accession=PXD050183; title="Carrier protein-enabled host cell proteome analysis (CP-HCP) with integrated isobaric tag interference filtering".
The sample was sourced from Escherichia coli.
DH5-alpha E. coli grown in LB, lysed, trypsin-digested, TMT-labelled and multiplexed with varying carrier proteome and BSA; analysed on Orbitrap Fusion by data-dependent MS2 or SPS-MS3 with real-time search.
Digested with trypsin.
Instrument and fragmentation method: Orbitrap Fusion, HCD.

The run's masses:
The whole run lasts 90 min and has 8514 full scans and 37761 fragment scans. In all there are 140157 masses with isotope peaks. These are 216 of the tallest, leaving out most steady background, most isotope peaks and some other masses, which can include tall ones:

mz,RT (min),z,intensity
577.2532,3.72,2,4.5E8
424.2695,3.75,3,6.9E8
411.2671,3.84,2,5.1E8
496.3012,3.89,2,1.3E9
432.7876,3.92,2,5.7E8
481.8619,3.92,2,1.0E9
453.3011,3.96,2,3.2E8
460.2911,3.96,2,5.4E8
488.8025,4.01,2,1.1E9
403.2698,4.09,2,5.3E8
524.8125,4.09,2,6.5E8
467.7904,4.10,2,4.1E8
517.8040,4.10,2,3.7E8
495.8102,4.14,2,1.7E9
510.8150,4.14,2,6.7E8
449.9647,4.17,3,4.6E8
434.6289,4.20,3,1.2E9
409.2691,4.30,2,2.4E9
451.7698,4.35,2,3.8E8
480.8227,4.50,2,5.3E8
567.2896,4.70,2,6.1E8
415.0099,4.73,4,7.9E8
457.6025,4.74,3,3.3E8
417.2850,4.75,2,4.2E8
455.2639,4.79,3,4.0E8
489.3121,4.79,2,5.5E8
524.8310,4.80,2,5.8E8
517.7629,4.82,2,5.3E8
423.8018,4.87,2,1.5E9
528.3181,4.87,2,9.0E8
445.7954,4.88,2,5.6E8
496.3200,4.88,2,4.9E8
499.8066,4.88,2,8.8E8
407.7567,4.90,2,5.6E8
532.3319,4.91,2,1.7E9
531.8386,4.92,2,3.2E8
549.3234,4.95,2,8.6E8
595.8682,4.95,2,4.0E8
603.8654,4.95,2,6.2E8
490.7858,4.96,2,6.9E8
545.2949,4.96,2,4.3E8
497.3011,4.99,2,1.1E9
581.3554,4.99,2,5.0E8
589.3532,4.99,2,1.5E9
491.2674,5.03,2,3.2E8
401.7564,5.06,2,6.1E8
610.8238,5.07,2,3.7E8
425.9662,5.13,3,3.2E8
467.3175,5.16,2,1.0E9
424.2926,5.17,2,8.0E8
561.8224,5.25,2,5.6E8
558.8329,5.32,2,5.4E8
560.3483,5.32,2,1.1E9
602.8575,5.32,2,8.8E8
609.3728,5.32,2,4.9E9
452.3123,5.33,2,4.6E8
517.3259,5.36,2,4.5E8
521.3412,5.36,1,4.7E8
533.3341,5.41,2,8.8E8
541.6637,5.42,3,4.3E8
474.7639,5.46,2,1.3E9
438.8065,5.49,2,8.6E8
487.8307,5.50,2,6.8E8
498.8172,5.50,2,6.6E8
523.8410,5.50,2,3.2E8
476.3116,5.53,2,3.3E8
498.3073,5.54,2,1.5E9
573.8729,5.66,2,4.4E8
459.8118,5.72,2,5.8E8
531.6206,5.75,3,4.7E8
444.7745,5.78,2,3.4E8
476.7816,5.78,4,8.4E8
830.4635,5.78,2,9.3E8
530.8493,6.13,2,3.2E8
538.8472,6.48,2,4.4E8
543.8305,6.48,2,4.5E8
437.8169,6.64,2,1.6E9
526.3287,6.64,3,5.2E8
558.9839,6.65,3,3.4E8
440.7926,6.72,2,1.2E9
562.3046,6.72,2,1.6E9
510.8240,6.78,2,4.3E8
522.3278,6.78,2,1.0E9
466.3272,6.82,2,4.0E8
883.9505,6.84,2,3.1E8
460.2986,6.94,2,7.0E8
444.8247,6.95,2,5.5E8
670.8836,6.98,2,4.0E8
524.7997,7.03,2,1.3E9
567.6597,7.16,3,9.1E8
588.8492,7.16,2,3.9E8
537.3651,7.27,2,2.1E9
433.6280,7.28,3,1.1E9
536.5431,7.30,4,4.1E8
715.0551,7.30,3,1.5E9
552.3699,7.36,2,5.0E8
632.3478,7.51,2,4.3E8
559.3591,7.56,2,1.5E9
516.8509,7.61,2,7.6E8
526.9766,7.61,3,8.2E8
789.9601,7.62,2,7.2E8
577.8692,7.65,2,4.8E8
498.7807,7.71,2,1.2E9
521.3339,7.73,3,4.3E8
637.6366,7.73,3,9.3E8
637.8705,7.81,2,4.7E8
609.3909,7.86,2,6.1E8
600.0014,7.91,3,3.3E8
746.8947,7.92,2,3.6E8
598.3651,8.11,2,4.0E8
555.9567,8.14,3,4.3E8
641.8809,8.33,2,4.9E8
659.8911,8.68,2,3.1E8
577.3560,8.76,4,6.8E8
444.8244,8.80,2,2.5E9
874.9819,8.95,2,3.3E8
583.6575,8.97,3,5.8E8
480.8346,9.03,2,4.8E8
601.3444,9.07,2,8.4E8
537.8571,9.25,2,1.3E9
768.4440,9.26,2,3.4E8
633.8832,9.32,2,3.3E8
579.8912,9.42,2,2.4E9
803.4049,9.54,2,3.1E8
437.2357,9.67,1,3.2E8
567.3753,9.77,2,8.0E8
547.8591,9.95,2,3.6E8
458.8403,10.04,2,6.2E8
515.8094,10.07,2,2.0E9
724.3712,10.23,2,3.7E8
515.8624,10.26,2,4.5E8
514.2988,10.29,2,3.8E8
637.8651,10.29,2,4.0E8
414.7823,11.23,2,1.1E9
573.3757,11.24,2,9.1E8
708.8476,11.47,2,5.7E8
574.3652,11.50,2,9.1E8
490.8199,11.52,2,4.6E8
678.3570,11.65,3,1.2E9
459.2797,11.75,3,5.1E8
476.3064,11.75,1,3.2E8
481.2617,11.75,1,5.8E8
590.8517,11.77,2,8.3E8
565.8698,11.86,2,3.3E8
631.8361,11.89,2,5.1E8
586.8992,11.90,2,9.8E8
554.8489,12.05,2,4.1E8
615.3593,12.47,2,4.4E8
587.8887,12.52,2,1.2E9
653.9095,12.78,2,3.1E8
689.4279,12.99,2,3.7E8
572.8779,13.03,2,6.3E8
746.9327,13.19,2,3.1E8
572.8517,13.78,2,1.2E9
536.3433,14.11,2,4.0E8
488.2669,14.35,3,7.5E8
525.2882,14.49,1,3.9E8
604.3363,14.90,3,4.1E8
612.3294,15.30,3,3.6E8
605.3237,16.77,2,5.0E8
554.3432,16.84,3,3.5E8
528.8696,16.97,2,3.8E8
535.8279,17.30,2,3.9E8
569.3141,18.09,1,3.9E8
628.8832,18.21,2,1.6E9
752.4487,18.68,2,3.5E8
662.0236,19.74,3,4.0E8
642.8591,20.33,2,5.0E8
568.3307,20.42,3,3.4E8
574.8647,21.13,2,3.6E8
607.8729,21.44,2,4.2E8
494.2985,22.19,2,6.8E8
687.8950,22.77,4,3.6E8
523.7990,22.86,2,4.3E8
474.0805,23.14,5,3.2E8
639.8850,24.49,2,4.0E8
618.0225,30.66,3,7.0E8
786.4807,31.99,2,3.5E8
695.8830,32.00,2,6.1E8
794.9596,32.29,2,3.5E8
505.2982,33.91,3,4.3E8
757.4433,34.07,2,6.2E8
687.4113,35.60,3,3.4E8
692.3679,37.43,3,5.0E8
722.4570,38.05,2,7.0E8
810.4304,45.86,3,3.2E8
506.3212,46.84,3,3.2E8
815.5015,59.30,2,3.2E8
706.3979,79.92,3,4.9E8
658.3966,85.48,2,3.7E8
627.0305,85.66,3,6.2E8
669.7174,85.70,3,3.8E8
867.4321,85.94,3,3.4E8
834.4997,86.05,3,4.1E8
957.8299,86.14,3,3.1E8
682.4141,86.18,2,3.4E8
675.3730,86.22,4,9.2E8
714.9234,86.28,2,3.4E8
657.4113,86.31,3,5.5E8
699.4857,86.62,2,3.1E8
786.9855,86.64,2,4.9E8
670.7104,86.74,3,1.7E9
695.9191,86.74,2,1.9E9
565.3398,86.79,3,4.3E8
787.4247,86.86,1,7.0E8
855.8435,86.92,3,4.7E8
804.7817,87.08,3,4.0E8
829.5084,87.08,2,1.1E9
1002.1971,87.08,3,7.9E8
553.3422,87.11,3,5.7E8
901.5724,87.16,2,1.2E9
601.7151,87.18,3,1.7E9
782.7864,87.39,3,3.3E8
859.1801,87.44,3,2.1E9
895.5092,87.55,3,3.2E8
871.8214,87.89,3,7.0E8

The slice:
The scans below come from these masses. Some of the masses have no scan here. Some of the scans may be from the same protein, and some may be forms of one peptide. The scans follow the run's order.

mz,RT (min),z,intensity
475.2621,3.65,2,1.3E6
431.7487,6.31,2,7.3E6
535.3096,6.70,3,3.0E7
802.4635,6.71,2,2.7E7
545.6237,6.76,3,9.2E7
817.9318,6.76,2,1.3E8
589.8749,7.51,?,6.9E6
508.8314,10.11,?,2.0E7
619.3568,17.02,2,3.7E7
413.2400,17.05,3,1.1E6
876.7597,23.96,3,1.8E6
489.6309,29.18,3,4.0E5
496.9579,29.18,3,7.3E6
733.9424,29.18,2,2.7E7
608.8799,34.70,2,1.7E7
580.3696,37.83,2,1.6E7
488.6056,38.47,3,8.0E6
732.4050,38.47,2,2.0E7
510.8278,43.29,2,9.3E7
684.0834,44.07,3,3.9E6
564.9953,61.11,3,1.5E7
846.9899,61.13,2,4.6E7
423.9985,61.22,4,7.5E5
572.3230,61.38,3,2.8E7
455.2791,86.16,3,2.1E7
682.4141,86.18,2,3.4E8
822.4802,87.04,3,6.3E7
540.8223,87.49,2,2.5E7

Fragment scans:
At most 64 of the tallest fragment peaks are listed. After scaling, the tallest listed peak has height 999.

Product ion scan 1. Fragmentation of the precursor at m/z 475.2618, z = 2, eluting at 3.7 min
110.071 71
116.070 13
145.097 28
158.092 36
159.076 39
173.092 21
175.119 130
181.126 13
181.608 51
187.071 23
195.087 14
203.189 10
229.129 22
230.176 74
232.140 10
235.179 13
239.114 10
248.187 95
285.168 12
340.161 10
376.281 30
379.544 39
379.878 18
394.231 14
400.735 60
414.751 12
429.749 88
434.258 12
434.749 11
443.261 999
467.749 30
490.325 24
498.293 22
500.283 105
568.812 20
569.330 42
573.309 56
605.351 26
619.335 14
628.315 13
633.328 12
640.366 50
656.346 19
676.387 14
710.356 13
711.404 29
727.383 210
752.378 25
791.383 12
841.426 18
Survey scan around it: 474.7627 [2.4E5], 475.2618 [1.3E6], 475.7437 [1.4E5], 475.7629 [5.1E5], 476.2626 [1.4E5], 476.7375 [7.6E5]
Proposed sequence: (+229.16)-M(+15.99)GQAAAR
ID confidence: moderate, 65%
Interpreted peaks: y1-NH3 (158.092), y1 (175.119), y2-NH3 (229.129), precursor-CH4SO^2 (443.261), y6 (573.309), b4 (633.328), b5-CH4SO (640.366)

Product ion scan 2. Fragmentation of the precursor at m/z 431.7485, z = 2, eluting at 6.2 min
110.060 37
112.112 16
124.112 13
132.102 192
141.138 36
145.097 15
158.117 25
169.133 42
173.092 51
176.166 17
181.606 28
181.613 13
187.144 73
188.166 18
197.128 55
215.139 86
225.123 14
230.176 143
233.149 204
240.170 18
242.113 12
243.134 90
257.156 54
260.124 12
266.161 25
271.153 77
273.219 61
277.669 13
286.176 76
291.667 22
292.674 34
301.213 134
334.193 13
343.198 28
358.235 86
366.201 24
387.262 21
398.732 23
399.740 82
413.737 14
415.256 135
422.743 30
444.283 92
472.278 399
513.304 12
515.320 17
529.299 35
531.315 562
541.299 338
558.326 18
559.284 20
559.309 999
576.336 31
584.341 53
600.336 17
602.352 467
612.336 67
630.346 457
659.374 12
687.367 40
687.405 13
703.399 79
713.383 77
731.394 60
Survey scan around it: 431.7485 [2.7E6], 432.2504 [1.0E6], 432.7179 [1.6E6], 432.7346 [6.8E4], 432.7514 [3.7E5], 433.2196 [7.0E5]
Proposed sequence: (+229.16)-AGGGSATL
ID confidence: very strong, 99%
Interpreted peaks: y1 (132.102), int(AT-CO) (145.097), int(AT) (173.092), y2-H2O (215.139), y2 (233.149), a1 (273.219), y3-H2O (286.176), b1 (301.213), b2 (358.235), a3 (387.262), b3 (415.256), precursor-H2O^2 (422.743), a4 (444.283), b4 (472.278), a5 (531.315), b5-H2O (541.299), b5 (559.309), a6 (602.352), b6-H2O (612.336), b6 (630.346), a7 (703.399), b7-H2O (713.383), b7 (731.394)

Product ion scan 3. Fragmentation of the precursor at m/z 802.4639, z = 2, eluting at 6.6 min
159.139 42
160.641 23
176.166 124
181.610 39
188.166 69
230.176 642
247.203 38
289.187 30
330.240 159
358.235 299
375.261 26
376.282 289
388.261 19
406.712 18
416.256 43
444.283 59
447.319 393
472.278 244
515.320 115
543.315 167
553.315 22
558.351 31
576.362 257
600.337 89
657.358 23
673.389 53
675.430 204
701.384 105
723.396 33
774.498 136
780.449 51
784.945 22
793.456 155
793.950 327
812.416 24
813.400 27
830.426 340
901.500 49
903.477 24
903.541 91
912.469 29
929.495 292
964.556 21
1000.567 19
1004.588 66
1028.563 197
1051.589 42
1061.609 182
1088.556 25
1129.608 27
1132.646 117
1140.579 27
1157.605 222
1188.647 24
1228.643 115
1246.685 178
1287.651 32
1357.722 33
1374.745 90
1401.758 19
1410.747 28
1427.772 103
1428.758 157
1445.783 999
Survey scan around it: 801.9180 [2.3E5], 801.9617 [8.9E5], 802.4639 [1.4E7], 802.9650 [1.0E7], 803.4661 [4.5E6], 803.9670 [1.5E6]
Proposed sequence: (+229.16)-QNAGTEVVEAK(+229.16)
ID confidence: very strong, 99%
Interpreted peaks: a1 (330.240), b1 (358.235), y1 (376.282), a2 (444.283), y2 (447.319), b2 (472.278), a3 (515.320), b3 (543.315), y3-H2O (558.351), y3 (576.362), b4 (600.337), a5 (673.389), y4 (675.430), b5 (701.384), y5 (774.498), precursor-H2O^2 (793.456), precursor-NH3^2 (793.950), b6-H2O (812.416), b6-NH3 (813.400), b6 (830.426), a7 (901.500), y6 (903.541), b7-NH3 (912.469), b7 (929.495), a8 (1000.567), y7 (1004.588), b8 (1028.563), y8 (1061.609), a9 (1129.608), y9 (1132.646), b9-NH3 (1140.579), b9 (1157.605), b10 (1228.643), y10 (1246.685)

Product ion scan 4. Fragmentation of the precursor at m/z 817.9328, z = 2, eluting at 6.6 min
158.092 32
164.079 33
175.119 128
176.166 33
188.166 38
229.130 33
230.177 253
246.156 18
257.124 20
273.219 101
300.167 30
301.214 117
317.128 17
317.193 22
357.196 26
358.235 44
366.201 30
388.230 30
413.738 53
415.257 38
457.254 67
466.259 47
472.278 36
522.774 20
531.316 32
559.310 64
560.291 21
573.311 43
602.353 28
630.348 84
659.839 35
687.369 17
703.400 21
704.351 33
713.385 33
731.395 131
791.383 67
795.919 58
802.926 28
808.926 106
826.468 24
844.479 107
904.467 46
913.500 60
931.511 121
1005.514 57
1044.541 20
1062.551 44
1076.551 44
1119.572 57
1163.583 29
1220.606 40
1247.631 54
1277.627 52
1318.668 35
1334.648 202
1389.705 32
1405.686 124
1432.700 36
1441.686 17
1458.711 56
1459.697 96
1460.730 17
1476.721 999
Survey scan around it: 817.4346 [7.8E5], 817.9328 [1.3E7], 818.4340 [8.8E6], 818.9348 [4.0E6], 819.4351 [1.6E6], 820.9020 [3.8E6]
Compared with scan 2, this peptide measures about 772.37 Da heavier. Shared peaks include scan 2's b3, b4, b5, b6 and b7. Shifted by that mass: that scan's y1 to 904.467 (y9 here), y2 to 1005.514 (y10 here).
Proposed sequence: (+229.16)-AGGGSATLSMGQAAAR
ID confidence: very strong, 99%
Interpreted peaks: y1-NH3 (158.092), y1 (175.119), y2-NH3 (229.130), y2 (246.156), int(GQA) (257.124), y3-NH3 (300.167), int(MGQ) (317.128), y3 (317.193), y4 (388.230), b3 (415.257), b4 (472.278), b5 (559.310), y6 (573.311), b6 (630.348), y7 (704.351), b7-H2O (713.385), b7 (731.395), y8 (791.383), precursor-H2O^2 (808.926), b8-H2O (826.468), b8 (844.479), y9 (904.467), b9-H2O (913.500), b9 (931.511), y10 (1005.514), b10-H2O (1044.541), b10 (1062.551), y11 (1076.551), b11 (1119.572), y12 (1163.583), y13 (1220.606), b12 (1247.631), y14 (1277.627), b13 (1318.668), y15 (1334.648), b14 (1389.705), b15 (1460.730)

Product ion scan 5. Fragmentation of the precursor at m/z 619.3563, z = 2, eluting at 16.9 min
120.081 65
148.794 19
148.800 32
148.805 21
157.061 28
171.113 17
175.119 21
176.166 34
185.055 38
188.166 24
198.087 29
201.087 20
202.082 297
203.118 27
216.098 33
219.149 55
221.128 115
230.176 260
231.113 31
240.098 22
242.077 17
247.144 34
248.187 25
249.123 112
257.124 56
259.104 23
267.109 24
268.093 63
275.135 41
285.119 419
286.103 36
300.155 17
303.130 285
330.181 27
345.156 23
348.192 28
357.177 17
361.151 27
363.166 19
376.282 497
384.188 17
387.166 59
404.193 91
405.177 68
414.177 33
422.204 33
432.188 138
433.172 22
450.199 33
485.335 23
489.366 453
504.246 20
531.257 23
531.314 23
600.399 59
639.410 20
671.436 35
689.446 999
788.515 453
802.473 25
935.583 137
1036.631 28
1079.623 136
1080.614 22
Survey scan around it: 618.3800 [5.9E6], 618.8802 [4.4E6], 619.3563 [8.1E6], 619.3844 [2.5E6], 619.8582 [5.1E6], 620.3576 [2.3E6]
Proposed sequence: SNTFVAELK(+229.16)
ID confidence: very strong, 99%
Interpreted peaks: F immonium (120.081), int(VA) (171.113), b2-NH3 (185.055), int(NT-H2O) (198.087), int(AE) (201.087), b2 (202.082), int(NT) (216.098), int(FV-CO) (219.149), int(TF-CO) (221.128), int(TF-H2O) (231.113), int(FV) (247.144), int(TF) (249.123), a3 (275.135), b3-H2O (285.119), b3-NH3 (286.103), int(VAE) (300.155), b3 (303.130), int(TFV-H2O) (330.181), int(NTF-H2O) (345.156), int(TFV) (348.192), int(NTF) (363.166), y1 (376.282), a4 (422.204), b4-H2O (432.188), b4-NH3 (433.172), b4 (450.199), y2 (489.366), b5-H2O (531.257), y3-H2O (600.399), y4-H2O (671.436), y4 (689.446), y5 (788.515), y6 (935.583), y7 (1036.631)

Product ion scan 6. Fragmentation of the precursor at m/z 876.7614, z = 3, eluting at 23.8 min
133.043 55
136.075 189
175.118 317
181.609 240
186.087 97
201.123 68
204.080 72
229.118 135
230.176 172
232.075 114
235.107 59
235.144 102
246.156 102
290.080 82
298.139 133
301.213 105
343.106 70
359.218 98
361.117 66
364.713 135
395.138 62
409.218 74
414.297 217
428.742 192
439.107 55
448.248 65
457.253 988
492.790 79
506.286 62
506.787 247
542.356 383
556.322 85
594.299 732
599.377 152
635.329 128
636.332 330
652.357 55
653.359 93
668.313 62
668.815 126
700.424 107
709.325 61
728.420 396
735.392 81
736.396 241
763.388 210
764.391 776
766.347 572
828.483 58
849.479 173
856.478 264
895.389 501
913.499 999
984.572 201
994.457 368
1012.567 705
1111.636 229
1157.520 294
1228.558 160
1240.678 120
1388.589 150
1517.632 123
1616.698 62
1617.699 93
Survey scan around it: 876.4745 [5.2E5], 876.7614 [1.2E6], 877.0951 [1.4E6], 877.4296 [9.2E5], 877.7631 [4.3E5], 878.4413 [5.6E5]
Proposed sequence: (+229.16)-ALQGEQGVVEC(+57.02)AYVEGDGQYAR
ID confidence: very strong, 99%
Interpreted peaks: C(cam) immonium (133.043), Y immonium (136.075), y1 (175.118), int(QG) (186.087), int(VE-CO) (201.123), int(C(+57.02)A-CO) (204.080), int(VE) (229.118), int(C(+57.02)A) (232.075), int(AY) (235.107), y2 (246.156), int(EC(+57.02)) (290.080), int(EC(+57.02)A-H2O) (343.106), int(EC(+57.02)A) (361.117), int(C(+57.02)AY) (395.138), y3 (409.218), b2 (414.297), b3 (542.356), y5 (594.299), b4 (599.377), y6 (709.325), b5 (728.420), y7 (766.347), a6 (828.483), b6 (856.478), y8 (895.389), b7 (913.499), a8 (984.572), y9 (994.457), b8 (1012.567), b9 (1111.636), y10 (1157.520), y11 (1228.558), b10 (1240.678), y12 (1388.589), y13 (1517.632), y14 (1616.698), y14 M+1 (1617.699)

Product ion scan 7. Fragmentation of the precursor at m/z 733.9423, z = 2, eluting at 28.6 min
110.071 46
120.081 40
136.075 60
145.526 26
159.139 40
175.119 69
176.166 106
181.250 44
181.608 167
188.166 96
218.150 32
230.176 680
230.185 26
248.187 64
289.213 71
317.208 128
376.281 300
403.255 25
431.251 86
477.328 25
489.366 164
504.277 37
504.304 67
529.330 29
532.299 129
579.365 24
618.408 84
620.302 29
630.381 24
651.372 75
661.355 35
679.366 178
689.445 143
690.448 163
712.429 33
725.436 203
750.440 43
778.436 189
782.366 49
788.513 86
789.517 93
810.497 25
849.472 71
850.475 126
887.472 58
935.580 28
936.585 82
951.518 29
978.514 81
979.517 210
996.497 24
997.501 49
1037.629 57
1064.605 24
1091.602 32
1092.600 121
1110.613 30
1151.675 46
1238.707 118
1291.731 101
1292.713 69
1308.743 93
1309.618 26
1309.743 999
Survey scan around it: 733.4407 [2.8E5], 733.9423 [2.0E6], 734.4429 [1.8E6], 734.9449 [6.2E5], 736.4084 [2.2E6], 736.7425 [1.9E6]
Compared with scan 5, the neutral mass is about 229.17 Da heavier. Shared peaks include scan 5's y1, y2, y4, y5 and y6. Shifted by that mass: scan 5's b2 to 431.251, b3 to 532.299, b4 to 679.366.
Proposed sequence: (+229.16)-SNTFVAELK(+229.16)
ID confidence: very strong, 99%
Interpreted peaks: F immonium (120.081), a1 (289.213), b1 (317.208), y1 (376.281), a2 (403.255), b2 (431.251), y2 (489.366), a3 (504.304), b3 (532.299), y3 (618.408), a4 (651.372), b4-H2O (661.355), b4 (679.366), y4 (689.445), precursor-NH3^2 (725.436), a5 (750.440), b5 (778.436), y5 (788.513), b6 (849.472), y6 (935.580), b7 (978.514), b8 (1091.602)

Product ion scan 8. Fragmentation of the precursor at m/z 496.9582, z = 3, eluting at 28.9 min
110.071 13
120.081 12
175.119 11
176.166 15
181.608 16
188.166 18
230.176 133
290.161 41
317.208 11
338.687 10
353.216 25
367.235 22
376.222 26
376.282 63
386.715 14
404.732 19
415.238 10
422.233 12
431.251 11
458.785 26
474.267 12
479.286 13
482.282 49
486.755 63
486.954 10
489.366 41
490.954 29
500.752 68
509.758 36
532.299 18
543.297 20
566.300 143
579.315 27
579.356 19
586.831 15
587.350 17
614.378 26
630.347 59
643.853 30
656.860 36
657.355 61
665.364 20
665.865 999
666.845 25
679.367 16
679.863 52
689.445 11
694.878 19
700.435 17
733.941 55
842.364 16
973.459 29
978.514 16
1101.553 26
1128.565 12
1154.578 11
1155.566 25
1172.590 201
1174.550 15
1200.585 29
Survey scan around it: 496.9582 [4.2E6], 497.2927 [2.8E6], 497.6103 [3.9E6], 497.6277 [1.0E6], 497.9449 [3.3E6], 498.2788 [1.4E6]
Proposed sequence: (+229.16)-SNTFVAELK(+229.16) + a sodium ion in place of a proton (+21.982 Da) (site open)
ID confidence: weak, 40%
Interpreted peaks: F immonium (120.081), b1 (317.208), y1 (376.282), b2 (431.251), y6^2 (479.286), y2 (489.366), precursor-H2O^3 (490.954), b3 (532.299), y8^2 (586.831), b4 (679.367)

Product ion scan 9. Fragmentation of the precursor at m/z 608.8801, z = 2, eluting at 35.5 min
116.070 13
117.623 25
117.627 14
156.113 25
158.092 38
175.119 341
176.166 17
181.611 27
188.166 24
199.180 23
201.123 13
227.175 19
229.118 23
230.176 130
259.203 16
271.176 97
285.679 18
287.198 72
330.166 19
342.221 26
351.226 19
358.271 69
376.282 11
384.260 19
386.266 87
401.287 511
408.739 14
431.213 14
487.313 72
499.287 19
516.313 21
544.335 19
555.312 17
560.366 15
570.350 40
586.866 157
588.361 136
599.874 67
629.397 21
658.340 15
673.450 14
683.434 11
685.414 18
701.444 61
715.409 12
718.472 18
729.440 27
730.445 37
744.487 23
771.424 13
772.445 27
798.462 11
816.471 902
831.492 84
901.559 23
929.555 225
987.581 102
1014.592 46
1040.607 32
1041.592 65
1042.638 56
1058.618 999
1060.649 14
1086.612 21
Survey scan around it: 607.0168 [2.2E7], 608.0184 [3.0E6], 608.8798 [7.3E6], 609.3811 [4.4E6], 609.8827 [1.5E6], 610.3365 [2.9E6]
Proposed sequence: (+229.16)-GVTTLDIIR
ID confidence: very strong, 99%
Interpreted peaks: y1-NH3 (158.092), y1 (175.119), int(II-CO) (199.180), int(VT) (201.123), int(II) (227.175), int(LD) (229.118), y2-NH3 (271.176), int(TLD) (330.166), a2 (358.271), y3-NH3 (384.260), b2 (386.266), y3 (401.287), int(TTLD) (431.213), b3 (487.313), y4-NH3 (499.287), y4 (516.313), a4 (560.366), b4-H2O (570.350), b4 (588.361), precursor-H2O^2 (599.874), y5 (629.397), a5 (673.450), b5-H2O (683.434), b5 (701.444), y6 (730.445), b6-H2O (798.462), b6 (816.471), y7 (831.492), a7 (901.559), b7 (929.555), b8 (1042.638)

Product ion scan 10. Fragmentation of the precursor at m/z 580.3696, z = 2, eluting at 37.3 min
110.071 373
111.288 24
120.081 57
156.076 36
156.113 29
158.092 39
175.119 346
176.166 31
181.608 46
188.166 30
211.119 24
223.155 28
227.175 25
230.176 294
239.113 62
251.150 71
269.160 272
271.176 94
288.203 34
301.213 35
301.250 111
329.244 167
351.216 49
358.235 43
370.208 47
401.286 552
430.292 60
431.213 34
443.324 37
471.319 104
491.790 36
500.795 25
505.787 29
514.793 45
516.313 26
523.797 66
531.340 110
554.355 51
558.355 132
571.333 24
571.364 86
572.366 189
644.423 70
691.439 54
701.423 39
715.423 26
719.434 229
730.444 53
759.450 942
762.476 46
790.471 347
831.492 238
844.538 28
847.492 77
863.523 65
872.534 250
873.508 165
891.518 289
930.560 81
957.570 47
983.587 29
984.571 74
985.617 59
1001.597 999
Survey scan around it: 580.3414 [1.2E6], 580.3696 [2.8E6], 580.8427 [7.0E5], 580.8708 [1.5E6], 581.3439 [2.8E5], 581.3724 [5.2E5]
Compared with scan 9, the neutral mass is about 57.02 Da lighter. Shared peaks include that scan's y1, y3, y4, y6 and y7. Shifted by that mass: scan 9's b2 to 329.244 (b1 here), b3 to 430.292 (b2 here), b4 to 531.340 (b3 here), b5 to 644.423 (b4 here), b6 to 759.450 (b5 here).
Proposed sequence: (+229.16)-VTTLDIIR
ID confidence: very strong, 99%
Interpreted peaks: y1-NH3 (158.092), y1 (175.119), y2-NH3 (271.176), y2 (288.203), a1 (301.250), b1 (329.244), y3 (401.286), b2 (430.292), int(TTLD) (431.213), y4 (516.313), b3 (531.340), precursor-H2O^2 (571.364), b4 (644.423), y6 (730.444), b5 (759.450), y7 (831.492), a6 (844.538), b6 (872.534), b7 (985.617)

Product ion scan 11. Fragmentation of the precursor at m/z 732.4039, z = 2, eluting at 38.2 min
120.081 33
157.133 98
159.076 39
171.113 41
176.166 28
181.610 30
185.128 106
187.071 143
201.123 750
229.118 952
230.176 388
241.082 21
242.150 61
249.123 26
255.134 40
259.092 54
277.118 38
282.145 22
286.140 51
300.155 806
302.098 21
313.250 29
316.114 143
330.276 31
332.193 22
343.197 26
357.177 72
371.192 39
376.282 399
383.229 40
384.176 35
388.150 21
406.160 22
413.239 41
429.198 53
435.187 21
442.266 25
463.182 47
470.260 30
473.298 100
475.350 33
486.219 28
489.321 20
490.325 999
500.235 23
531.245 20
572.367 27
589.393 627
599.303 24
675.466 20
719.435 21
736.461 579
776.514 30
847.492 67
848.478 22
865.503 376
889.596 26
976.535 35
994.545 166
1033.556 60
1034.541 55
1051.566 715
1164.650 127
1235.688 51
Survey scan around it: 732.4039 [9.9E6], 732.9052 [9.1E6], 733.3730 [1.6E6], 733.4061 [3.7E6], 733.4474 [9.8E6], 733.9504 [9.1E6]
Proposed sequence: DIALGEEFVNK(+229.16)
ID confidence: very strong, 99%
Interpreted peaks: F immonium (120.081), int(IA-CO) (157.133), int(GE-CO) (159.076), int(LG) (171.113), int(IA) (185.128), int(GE) (187.071), a2 (201.123), b2 (229.118), int(EE-H2O) (241.082), int(ALG) (242.150), int(EF-CO) (249.123), int(EE) (259.092), int(EF) (277.118), b3-H2O (282.145), b3 (300.155), int(GEE) (316.114), int(ALGE) (371.192), y1 (376.282), int(EEF-H2O) (388.150), int(EEF) (406.160), b4 (413.239), int(LGEE) (429.198), a5 (442.266), int(GEEF) (463.182), b5 (470.260), y2-NH3 (473.298), y2 (490.325), y3-NH3 (572.367), y3 (589.393), b6 (599.303), y4-NH3 (719.435), y4 (736.461), y5-H2O (847.492), y5-NH3 (848.478), y5 (865.503), y6-H2O (976.535), y6 (994.545), y7-H2O (1033.556), y7-NH3 (1034.541), y7 (1051.566), y8 (1164.650), y9 (1235.688)

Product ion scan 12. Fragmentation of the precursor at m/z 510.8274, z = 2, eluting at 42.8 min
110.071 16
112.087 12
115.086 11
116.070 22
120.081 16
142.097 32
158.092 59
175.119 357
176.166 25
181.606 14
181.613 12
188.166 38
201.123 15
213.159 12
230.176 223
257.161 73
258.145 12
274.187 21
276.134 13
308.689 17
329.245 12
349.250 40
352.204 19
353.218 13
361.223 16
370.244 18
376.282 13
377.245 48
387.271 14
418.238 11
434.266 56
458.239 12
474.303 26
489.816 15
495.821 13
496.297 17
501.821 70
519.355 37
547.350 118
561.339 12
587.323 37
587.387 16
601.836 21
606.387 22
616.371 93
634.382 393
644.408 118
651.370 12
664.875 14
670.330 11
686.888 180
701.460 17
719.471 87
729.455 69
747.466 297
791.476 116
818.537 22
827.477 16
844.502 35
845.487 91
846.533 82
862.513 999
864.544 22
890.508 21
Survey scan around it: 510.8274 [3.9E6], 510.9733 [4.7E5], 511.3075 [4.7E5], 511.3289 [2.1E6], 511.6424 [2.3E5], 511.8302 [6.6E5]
Proposed sequence: (+229.16)-FGLSLVR
ID confidence: strong, 95%
Interpreted peaks: R-NH3 immonium (112.087), F immonium (120.081), y1-NH3 (158.092), y1 (175.119), int(LS) (201.123), int(LV) (213.159), y2-NH3 (257.161), int(GLS) (258.145), y2 (274.187), a1 (349.250), y3-NH3 (370.244), b1 (377.245), y3 (387.271), b2 (434.266), y4 (474.303), precursor-H2O^2 (501.821), a3 (519.355), b3 (547.350), y5 (587.387), a4 (606.387), b4-H2O (616.371), b4 (634.382), y6 (644.408), a5 (719.471), b5-H2O (729.455), b5 (747.466), a6 (818.537), b6 (846.533)

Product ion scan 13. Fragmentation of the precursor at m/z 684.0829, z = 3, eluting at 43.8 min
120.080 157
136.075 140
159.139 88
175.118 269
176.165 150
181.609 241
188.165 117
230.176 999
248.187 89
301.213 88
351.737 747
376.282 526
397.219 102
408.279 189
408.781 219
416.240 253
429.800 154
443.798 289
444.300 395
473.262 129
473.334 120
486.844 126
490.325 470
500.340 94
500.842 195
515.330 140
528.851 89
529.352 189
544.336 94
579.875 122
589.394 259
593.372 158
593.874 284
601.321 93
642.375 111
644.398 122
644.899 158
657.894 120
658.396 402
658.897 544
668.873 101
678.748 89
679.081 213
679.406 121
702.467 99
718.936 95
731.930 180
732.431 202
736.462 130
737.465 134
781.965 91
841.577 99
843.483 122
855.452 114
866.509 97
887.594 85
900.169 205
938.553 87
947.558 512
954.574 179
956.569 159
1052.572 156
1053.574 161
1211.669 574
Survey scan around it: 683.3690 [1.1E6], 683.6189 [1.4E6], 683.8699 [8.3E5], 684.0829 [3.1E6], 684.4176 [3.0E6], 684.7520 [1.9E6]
Compared with scan 11, this peptide measures about 586.43 Da heavier. The peaks in common include that scan's y1, y2, y3 and y4.
Proposed sequence: (+229.16)-K(+229.16)DIALGEEFVNK(+229.16)
ID confidence: very strong, 99%
Interpreted peaks: F immonium (120.080), b2^2 (351.737), y1 (376.282), b3^2 (408.279), b4^2 (443.798), y2 (490.325), b5^2 (500.340), b6^2 (528.851), y3 (589.394), b7^2 (593.372), b8^2 (657.894), b2 (702.467), y4 (736.462)

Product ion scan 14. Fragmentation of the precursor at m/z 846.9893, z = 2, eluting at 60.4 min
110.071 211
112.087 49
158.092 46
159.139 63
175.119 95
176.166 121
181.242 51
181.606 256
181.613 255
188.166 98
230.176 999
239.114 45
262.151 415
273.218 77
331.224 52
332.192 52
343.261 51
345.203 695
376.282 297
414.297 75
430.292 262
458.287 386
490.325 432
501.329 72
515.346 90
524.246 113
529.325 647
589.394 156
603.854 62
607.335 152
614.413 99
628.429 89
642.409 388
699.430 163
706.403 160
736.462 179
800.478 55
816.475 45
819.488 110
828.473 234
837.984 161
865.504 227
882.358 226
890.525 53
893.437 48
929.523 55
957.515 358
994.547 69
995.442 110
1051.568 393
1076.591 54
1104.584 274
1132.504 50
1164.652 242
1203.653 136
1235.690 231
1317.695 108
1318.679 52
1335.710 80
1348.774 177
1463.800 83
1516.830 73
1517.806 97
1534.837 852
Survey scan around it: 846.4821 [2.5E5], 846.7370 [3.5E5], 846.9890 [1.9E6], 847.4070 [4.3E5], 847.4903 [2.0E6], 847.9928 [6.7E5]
Against scan 11, the neutral mass is about 229.17 Da heavier. Recurring here: scan 11's y2, y3, y4, y5, y6, y7, y8 and y9. Moved by the same mass: that scan's b2 to 458.287, b3 to 529.325, b4 to 642.409, b5 to 699.430, b6 to 828.473.
Proposed sequence: (+229.16)-DIALGEEFVNK(+229.16)
ID confidence: very strong, 99%
Interpreted peaks: b1 (345.203), y1 (376.282), a2 (430.292), b2 (458.287), y2 (490.325), a3 (501.329), b3 (529.325), y3 (589.394), a4 (614.413), b4 (642.409), b5 (699.430), y4 (736.462), a6 (800.478), b6 (828.473), precursor-H2O^2 (837.984), y5 (865.504), a7 (929.523), b7 (957.515), y6 (994.547), y7 (1051.568), a8 (1076.591), b8 (1104.584), y8 (1164.652), b9 (1203.653), y9 (1235.690), b10 (1317.695), y10 (1348.774)

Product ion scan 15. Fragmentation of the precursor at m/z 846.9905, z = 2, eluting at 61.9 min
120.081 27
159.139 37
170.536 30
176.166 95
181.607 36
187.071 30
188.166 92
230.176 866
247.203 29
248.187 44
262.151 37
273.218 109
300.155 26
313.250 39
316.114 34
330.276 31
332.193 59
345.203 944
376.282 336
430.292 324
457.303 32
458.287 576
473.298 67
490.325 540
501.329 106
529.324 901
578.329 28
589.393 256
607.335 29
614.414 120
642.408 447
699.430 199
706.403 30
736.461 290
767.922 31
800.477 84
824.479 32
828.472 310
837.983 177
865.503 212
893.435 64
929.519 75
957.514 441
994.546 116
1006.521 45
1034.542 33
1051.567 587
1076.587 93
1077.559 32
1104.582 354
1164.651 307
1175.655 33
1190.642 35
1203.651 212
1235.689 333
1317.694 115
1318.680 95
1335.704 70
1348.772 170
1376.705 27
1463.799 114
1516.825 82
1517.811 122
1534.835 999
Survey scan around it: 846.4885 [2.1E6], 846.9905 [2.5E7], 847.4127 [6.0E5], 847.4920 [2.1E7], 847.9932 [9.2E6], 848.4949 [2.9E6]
Same precursor as scan 14, but 2 min later. Shared peaks include that scan's y3, y4, y5, y6, y7, y8, y9 and y10.
Proposed sequence: (+229.16)-DIALGEEFVNK(+229.16)
ID confidence: very strong, 99%
Interpreted peaks: F immonium (120.081), int(GE) (187.071), int(LGE) (300.155), int(GEE) (316.114), b1 (345.203), y1 (376.282), a2 (430.292), b2 (458.287), y2-NH3 (473.298), y2 (490.325), a3 (501.329), b3 (529.324), y3 (589.393), a4 (614.414), b4 (642.408), b5 (699.430), y4 (736.461), a6 (800.477), b6 (828.472), precursor-H2O^2 (837.983), y5 (865.503), a7 (929.519), b7 (957.514), y6 (994.546), y7-NH3 (1034.542), y7 (1051.567), a8 (1076.587), b8 (1104.582), y8 (1164.651), a9 (1175.655), b9 (1203.651), y9 (1235.689), b10 (1317.694), y10 (1348.772)

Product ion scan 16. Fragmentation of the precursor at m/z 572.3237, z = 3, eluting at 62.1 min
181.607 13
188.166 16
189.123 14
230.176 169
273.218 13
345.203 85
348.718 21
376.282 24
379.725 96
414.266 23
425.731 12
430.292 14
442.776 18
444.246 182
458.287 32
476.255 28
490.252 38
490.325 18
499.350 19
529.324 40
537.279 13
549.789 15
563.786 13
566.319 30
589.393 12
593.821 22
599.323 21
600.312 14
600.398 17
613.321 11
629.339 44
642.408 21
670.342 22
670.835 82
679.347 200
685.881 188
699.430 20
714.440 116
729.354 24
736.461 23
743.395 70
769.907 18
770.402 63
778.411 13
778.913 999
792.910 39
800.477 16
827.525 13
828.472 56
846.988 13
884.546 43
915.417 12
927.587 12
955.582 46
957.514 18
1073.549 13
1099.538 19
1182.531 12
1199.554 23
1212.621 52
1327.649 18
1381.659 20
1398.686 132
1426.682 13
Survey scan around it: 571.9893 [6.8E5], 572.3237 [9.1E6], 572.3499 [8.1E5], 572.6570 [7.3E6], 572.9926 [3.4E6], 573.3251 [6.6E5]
Relative to scan 15, this peptide measures about 21.98 Da heavier. Recurring here: that scan's b3, b4, b5, b6, y1, y2, y3 and y4. Shifted by that mass: scan 15's y7 to 1073.549.
Proposed sequence: (+229.16)-DIALGEEFVNK(+229.16) plus a sodium ion in place of a proton (+21.982 Da), site not determined
ID confidence: strong, 90%
Interpreted peaks: b1 (345.203), y1 (376.282), a2 (430.292), y5^2 (444.246), b2 (458.287), y2 (490.325), b3 (529.324), y7^2 (537.279), precursor-H2O^3 (566.319), y3 (589.393), y8^2 (593.821), y9^2 (629.339), b4 (642.408), y10^2 (685.881), b5 (699.430), y4 (736.461), a6 (800.477), b6 (828.472), y7 (1073.549)

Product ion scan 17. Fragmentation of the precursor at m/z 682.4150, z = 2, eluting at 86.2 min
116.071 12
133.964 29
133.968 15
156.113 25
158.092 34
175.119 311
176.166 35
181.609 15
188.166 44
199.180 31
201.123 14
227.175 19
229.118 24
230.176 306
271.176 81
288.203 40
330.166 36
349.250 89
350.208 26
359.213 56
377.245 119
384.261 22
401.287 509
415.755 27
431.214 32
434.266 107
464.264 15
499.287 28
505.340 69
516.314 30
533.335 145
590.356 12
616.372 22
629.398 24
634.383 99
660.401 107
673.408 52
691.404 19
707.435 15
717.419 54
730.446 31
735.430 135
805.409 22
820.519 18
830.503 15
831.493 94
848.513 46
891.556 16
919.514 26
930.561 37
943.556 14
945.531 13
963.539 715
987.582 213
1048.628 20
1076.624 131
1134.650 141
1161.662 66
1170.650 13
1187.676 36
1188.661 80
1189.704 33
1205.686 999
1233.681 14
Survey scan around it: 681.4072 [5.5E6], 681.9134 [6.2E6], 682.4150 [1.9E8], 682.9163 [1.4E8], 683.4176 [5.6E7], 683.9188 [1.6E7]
Compared with scan 9, the neutral mass is about 147.07 Da heavier. The peaks in common include scan 9's y1, y3, y4, y5, y6 and y7. Shifted by that mass: that scan's b2 to 533.335 (b3 here), b3 to 634.383 (b4 here), b4 to 735.430 (b5 here), b5 to 848.513 (b6 here), b6 to 963.539 (b7 here).
Proposed sequence: (+229.16)-FGVTTLDIIR
ID confidence: very strong, 99%
Interpreted peaks: y1-NH3 (158.092), y1 (175.119), int(II-CO) (199.180), int(VT) (201.123), int(II) (227.175), int(LD) (229.118), y2-NH3 (271.176), y2 (288.203), int(TLD) (330.166), y3-NH3 (384.261), y3 (401.287), int(TTLD) (431.214), y4-NH3 (499.287), a3 (505.340), y4 (516.314), b3 (533.335), b4-H2O (616.372), y5 (629.398), b4 (634.383), precursor-H2O^2 (673.408), a5 (707.435), b5-H2O (717.419), y6 (730.446), b5 (735.430), a6 (820.519), b6-H2O (830.503), y7 (831.493), b6 (848.513), y8 (930.561), b7-H2O (945.531), b7 (963.539), y9 (987.582), a8 (1048.628), b8 (1076.624), b9 (1189.704)

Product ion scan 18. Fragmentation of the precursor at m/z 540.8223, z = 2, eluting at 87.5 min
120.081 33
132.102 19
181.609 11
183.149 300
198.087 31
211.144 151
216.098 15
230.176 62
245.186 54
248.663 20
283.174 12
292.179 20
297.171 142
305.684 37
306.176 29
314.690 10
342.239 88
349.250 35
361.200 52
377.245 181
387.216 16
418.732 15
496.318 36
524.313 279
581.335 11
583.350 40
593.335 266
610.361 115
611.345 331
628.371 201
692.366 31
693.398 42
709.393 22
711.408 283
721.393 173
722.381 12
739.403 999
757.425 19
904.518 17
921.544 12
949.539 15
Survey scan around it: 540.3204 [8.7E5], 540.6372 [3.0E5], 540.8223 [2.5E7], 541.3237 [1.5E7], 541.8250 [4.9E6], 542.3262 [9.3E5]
Proposed sequence: (+229.16)-FFSQPLL
ID confidence: very strong, 99%
Interpreted peaks: F immonium (120.081), y1 (132.102), int(PL-CO) (183.149), int(SQ-H2O) (198.087), int(PL) (211.144), int(SQ) (216.098), y2 (245.186), y3 (342.239), a1 (349.250), b1 (377.245), a2 (496.318), b2 (524.313), a3 (583.350), b3-H2O (593.335), b3 (611.345), a4 (711.408), b4-H2O (721.393), b4-NH3 (722.381), b4 (739.403), a6 (921.544), b6 (949.539)

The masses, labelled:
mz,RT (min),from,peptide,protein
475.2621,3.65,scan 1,(+229.16)-M(+15.99)GQAAAR (uncertain),"mdh, if the peptide is right"
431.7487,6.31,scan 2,(+229.16)-AGGGSATL,mdh
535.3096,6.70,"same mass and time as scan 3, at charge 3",(+229.16)-QNAGTEVVEAK(+229.16),mdh
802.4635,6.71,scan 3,(+229.16)-QNAGTEVVEAK(+229.16),mdh
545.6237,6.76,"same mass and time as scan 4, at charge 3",(+229.16)-AGGGSATLSMGQAAAR,mdh
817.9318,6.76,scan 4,(+229.16)-AGGGSATLSMGQAAAR,mdh
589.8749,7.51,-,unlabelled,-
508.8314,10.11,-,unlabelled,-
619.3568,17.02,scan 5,SNTFVAELK(+229.16),mdh
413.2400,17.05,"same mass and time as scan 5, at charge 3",SNTFVAELK(+229.16),mdh
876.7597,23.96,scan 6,(+229.16)-ALQGEQGVVEC(+57.02)AYVEGDGQYAR,mdh
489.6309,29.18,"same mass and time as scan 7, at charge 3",(+229.16)-SNTFVAELK(+229.16),mdh
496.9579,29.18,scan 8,(+229.16)-SNTFVAELK(+229.16) + a sodium ion in place of a proton (+21.982 Da) (site open) (only a guess),"mdh, if the peptide is right"
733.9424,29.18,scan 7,(+229.16)-SNTFVAELK(+229.16),mdh
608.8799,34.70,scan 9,(+229.16)-GVTTLDIIR,mdh
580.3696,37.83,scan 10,(+229.16)-VTTLDIIR,mdh
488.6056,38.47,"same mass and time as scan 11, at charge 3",DIALGEEFVNK(+229.16),mdh
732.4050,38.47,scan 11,DIALGEEFVNK(+229.16),mdh
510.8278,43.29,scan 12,(+229.16)-FGLSLVR,mdh
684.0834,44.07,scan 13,(+229.16)-K(+229.16)DIALGEEFVNK(+229.16),mdh
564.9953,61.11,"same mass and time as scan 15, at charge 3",(+229.16)-DIALGEEFVNK(+229.16),mdh
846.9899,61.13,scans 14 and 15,(+229.16)-DIALGEEFVNK(+229.16),mdh
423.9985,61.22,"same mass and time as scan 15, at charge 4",(+229.16)-DIALGEEFVNK(+229.16),mdh
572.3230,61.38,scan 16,(+229.16)-DIALGEEFVNK(+229.16) with a sodium ion in place of a proton (+21.982 Da); the site is not settled,mdh
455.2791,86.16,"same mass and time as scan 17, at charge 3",(+229.16)-FGVTTLDIIR,mdh
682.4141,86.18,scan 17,(+229.16)-FGVTTLDIIR,mdh
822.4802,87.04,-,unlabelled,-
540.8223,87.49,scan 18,(+229.16)-FFSQPLL,mdh

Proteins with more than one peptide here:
- Scans 2, 3, 4, 5, 6, 7, 9, 10, 11, 12, 13, 14, 15, 16, 17 and 18: 12 peptides of Malate dehydrogenase (mdh, P61891). These scans cover residues 144-162, 207-269 and 301-312 of its 312 residues. Scans 1 and 8 may belong here too.